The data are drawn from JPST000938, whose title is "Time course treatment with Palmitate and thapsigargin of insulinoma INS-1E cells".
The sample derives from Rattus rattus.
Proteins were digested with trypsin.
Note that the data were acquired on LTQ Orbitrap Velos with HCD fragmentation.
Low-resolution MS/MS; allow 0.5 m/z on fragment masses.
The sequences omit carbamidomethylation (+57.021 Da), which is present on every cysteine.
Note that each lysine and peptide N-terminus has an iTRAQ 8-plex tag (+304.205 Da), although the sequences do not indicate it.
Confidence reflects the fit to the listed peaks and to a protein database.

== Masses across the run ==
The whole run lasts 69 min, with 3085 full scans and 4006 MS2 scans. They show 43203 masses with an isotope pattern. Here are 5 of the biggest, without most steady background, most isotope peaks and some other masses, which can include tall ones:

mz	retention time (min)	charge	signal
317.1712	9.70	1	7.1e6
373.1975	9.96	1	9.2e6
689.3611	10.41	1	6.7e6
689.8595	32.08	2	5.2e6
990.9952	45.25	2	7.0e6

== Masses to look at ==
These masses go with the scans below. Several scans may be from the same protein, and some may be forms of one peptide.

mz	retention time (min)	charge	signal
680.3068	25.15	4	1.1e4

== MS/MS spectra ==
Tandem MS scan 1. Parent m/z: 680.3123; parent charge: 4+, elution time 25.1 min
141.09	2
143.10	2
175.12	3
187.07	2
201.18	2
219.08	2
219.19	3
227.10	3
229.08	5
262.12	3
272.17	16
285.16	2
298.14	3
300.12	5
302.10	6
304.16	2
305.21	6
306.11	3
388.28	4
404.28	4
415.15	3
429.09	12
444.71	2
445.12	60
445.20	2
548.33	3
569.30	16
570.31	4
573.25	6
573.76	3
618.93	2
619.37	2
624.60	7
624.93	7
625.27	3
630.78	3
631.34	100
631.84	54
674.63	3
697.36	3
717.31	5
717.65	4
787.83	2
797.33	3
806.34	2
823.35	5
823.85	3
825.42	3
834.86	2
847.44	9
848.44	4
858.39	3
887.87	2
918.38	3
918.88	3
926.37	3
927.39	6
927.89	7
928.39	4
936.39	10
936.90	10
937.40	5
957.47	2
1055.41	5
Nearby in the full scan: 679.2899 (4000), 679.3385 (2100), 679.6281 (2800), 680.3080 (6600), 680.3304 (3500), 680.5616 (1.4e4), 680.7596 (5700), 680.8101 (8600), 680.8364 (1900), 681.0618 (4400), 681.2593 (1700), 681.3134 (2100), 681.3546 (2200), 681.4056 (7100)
Candidates, best first: no reliable match

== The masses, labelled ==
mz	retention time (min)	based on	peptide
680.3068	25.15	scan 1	unassigned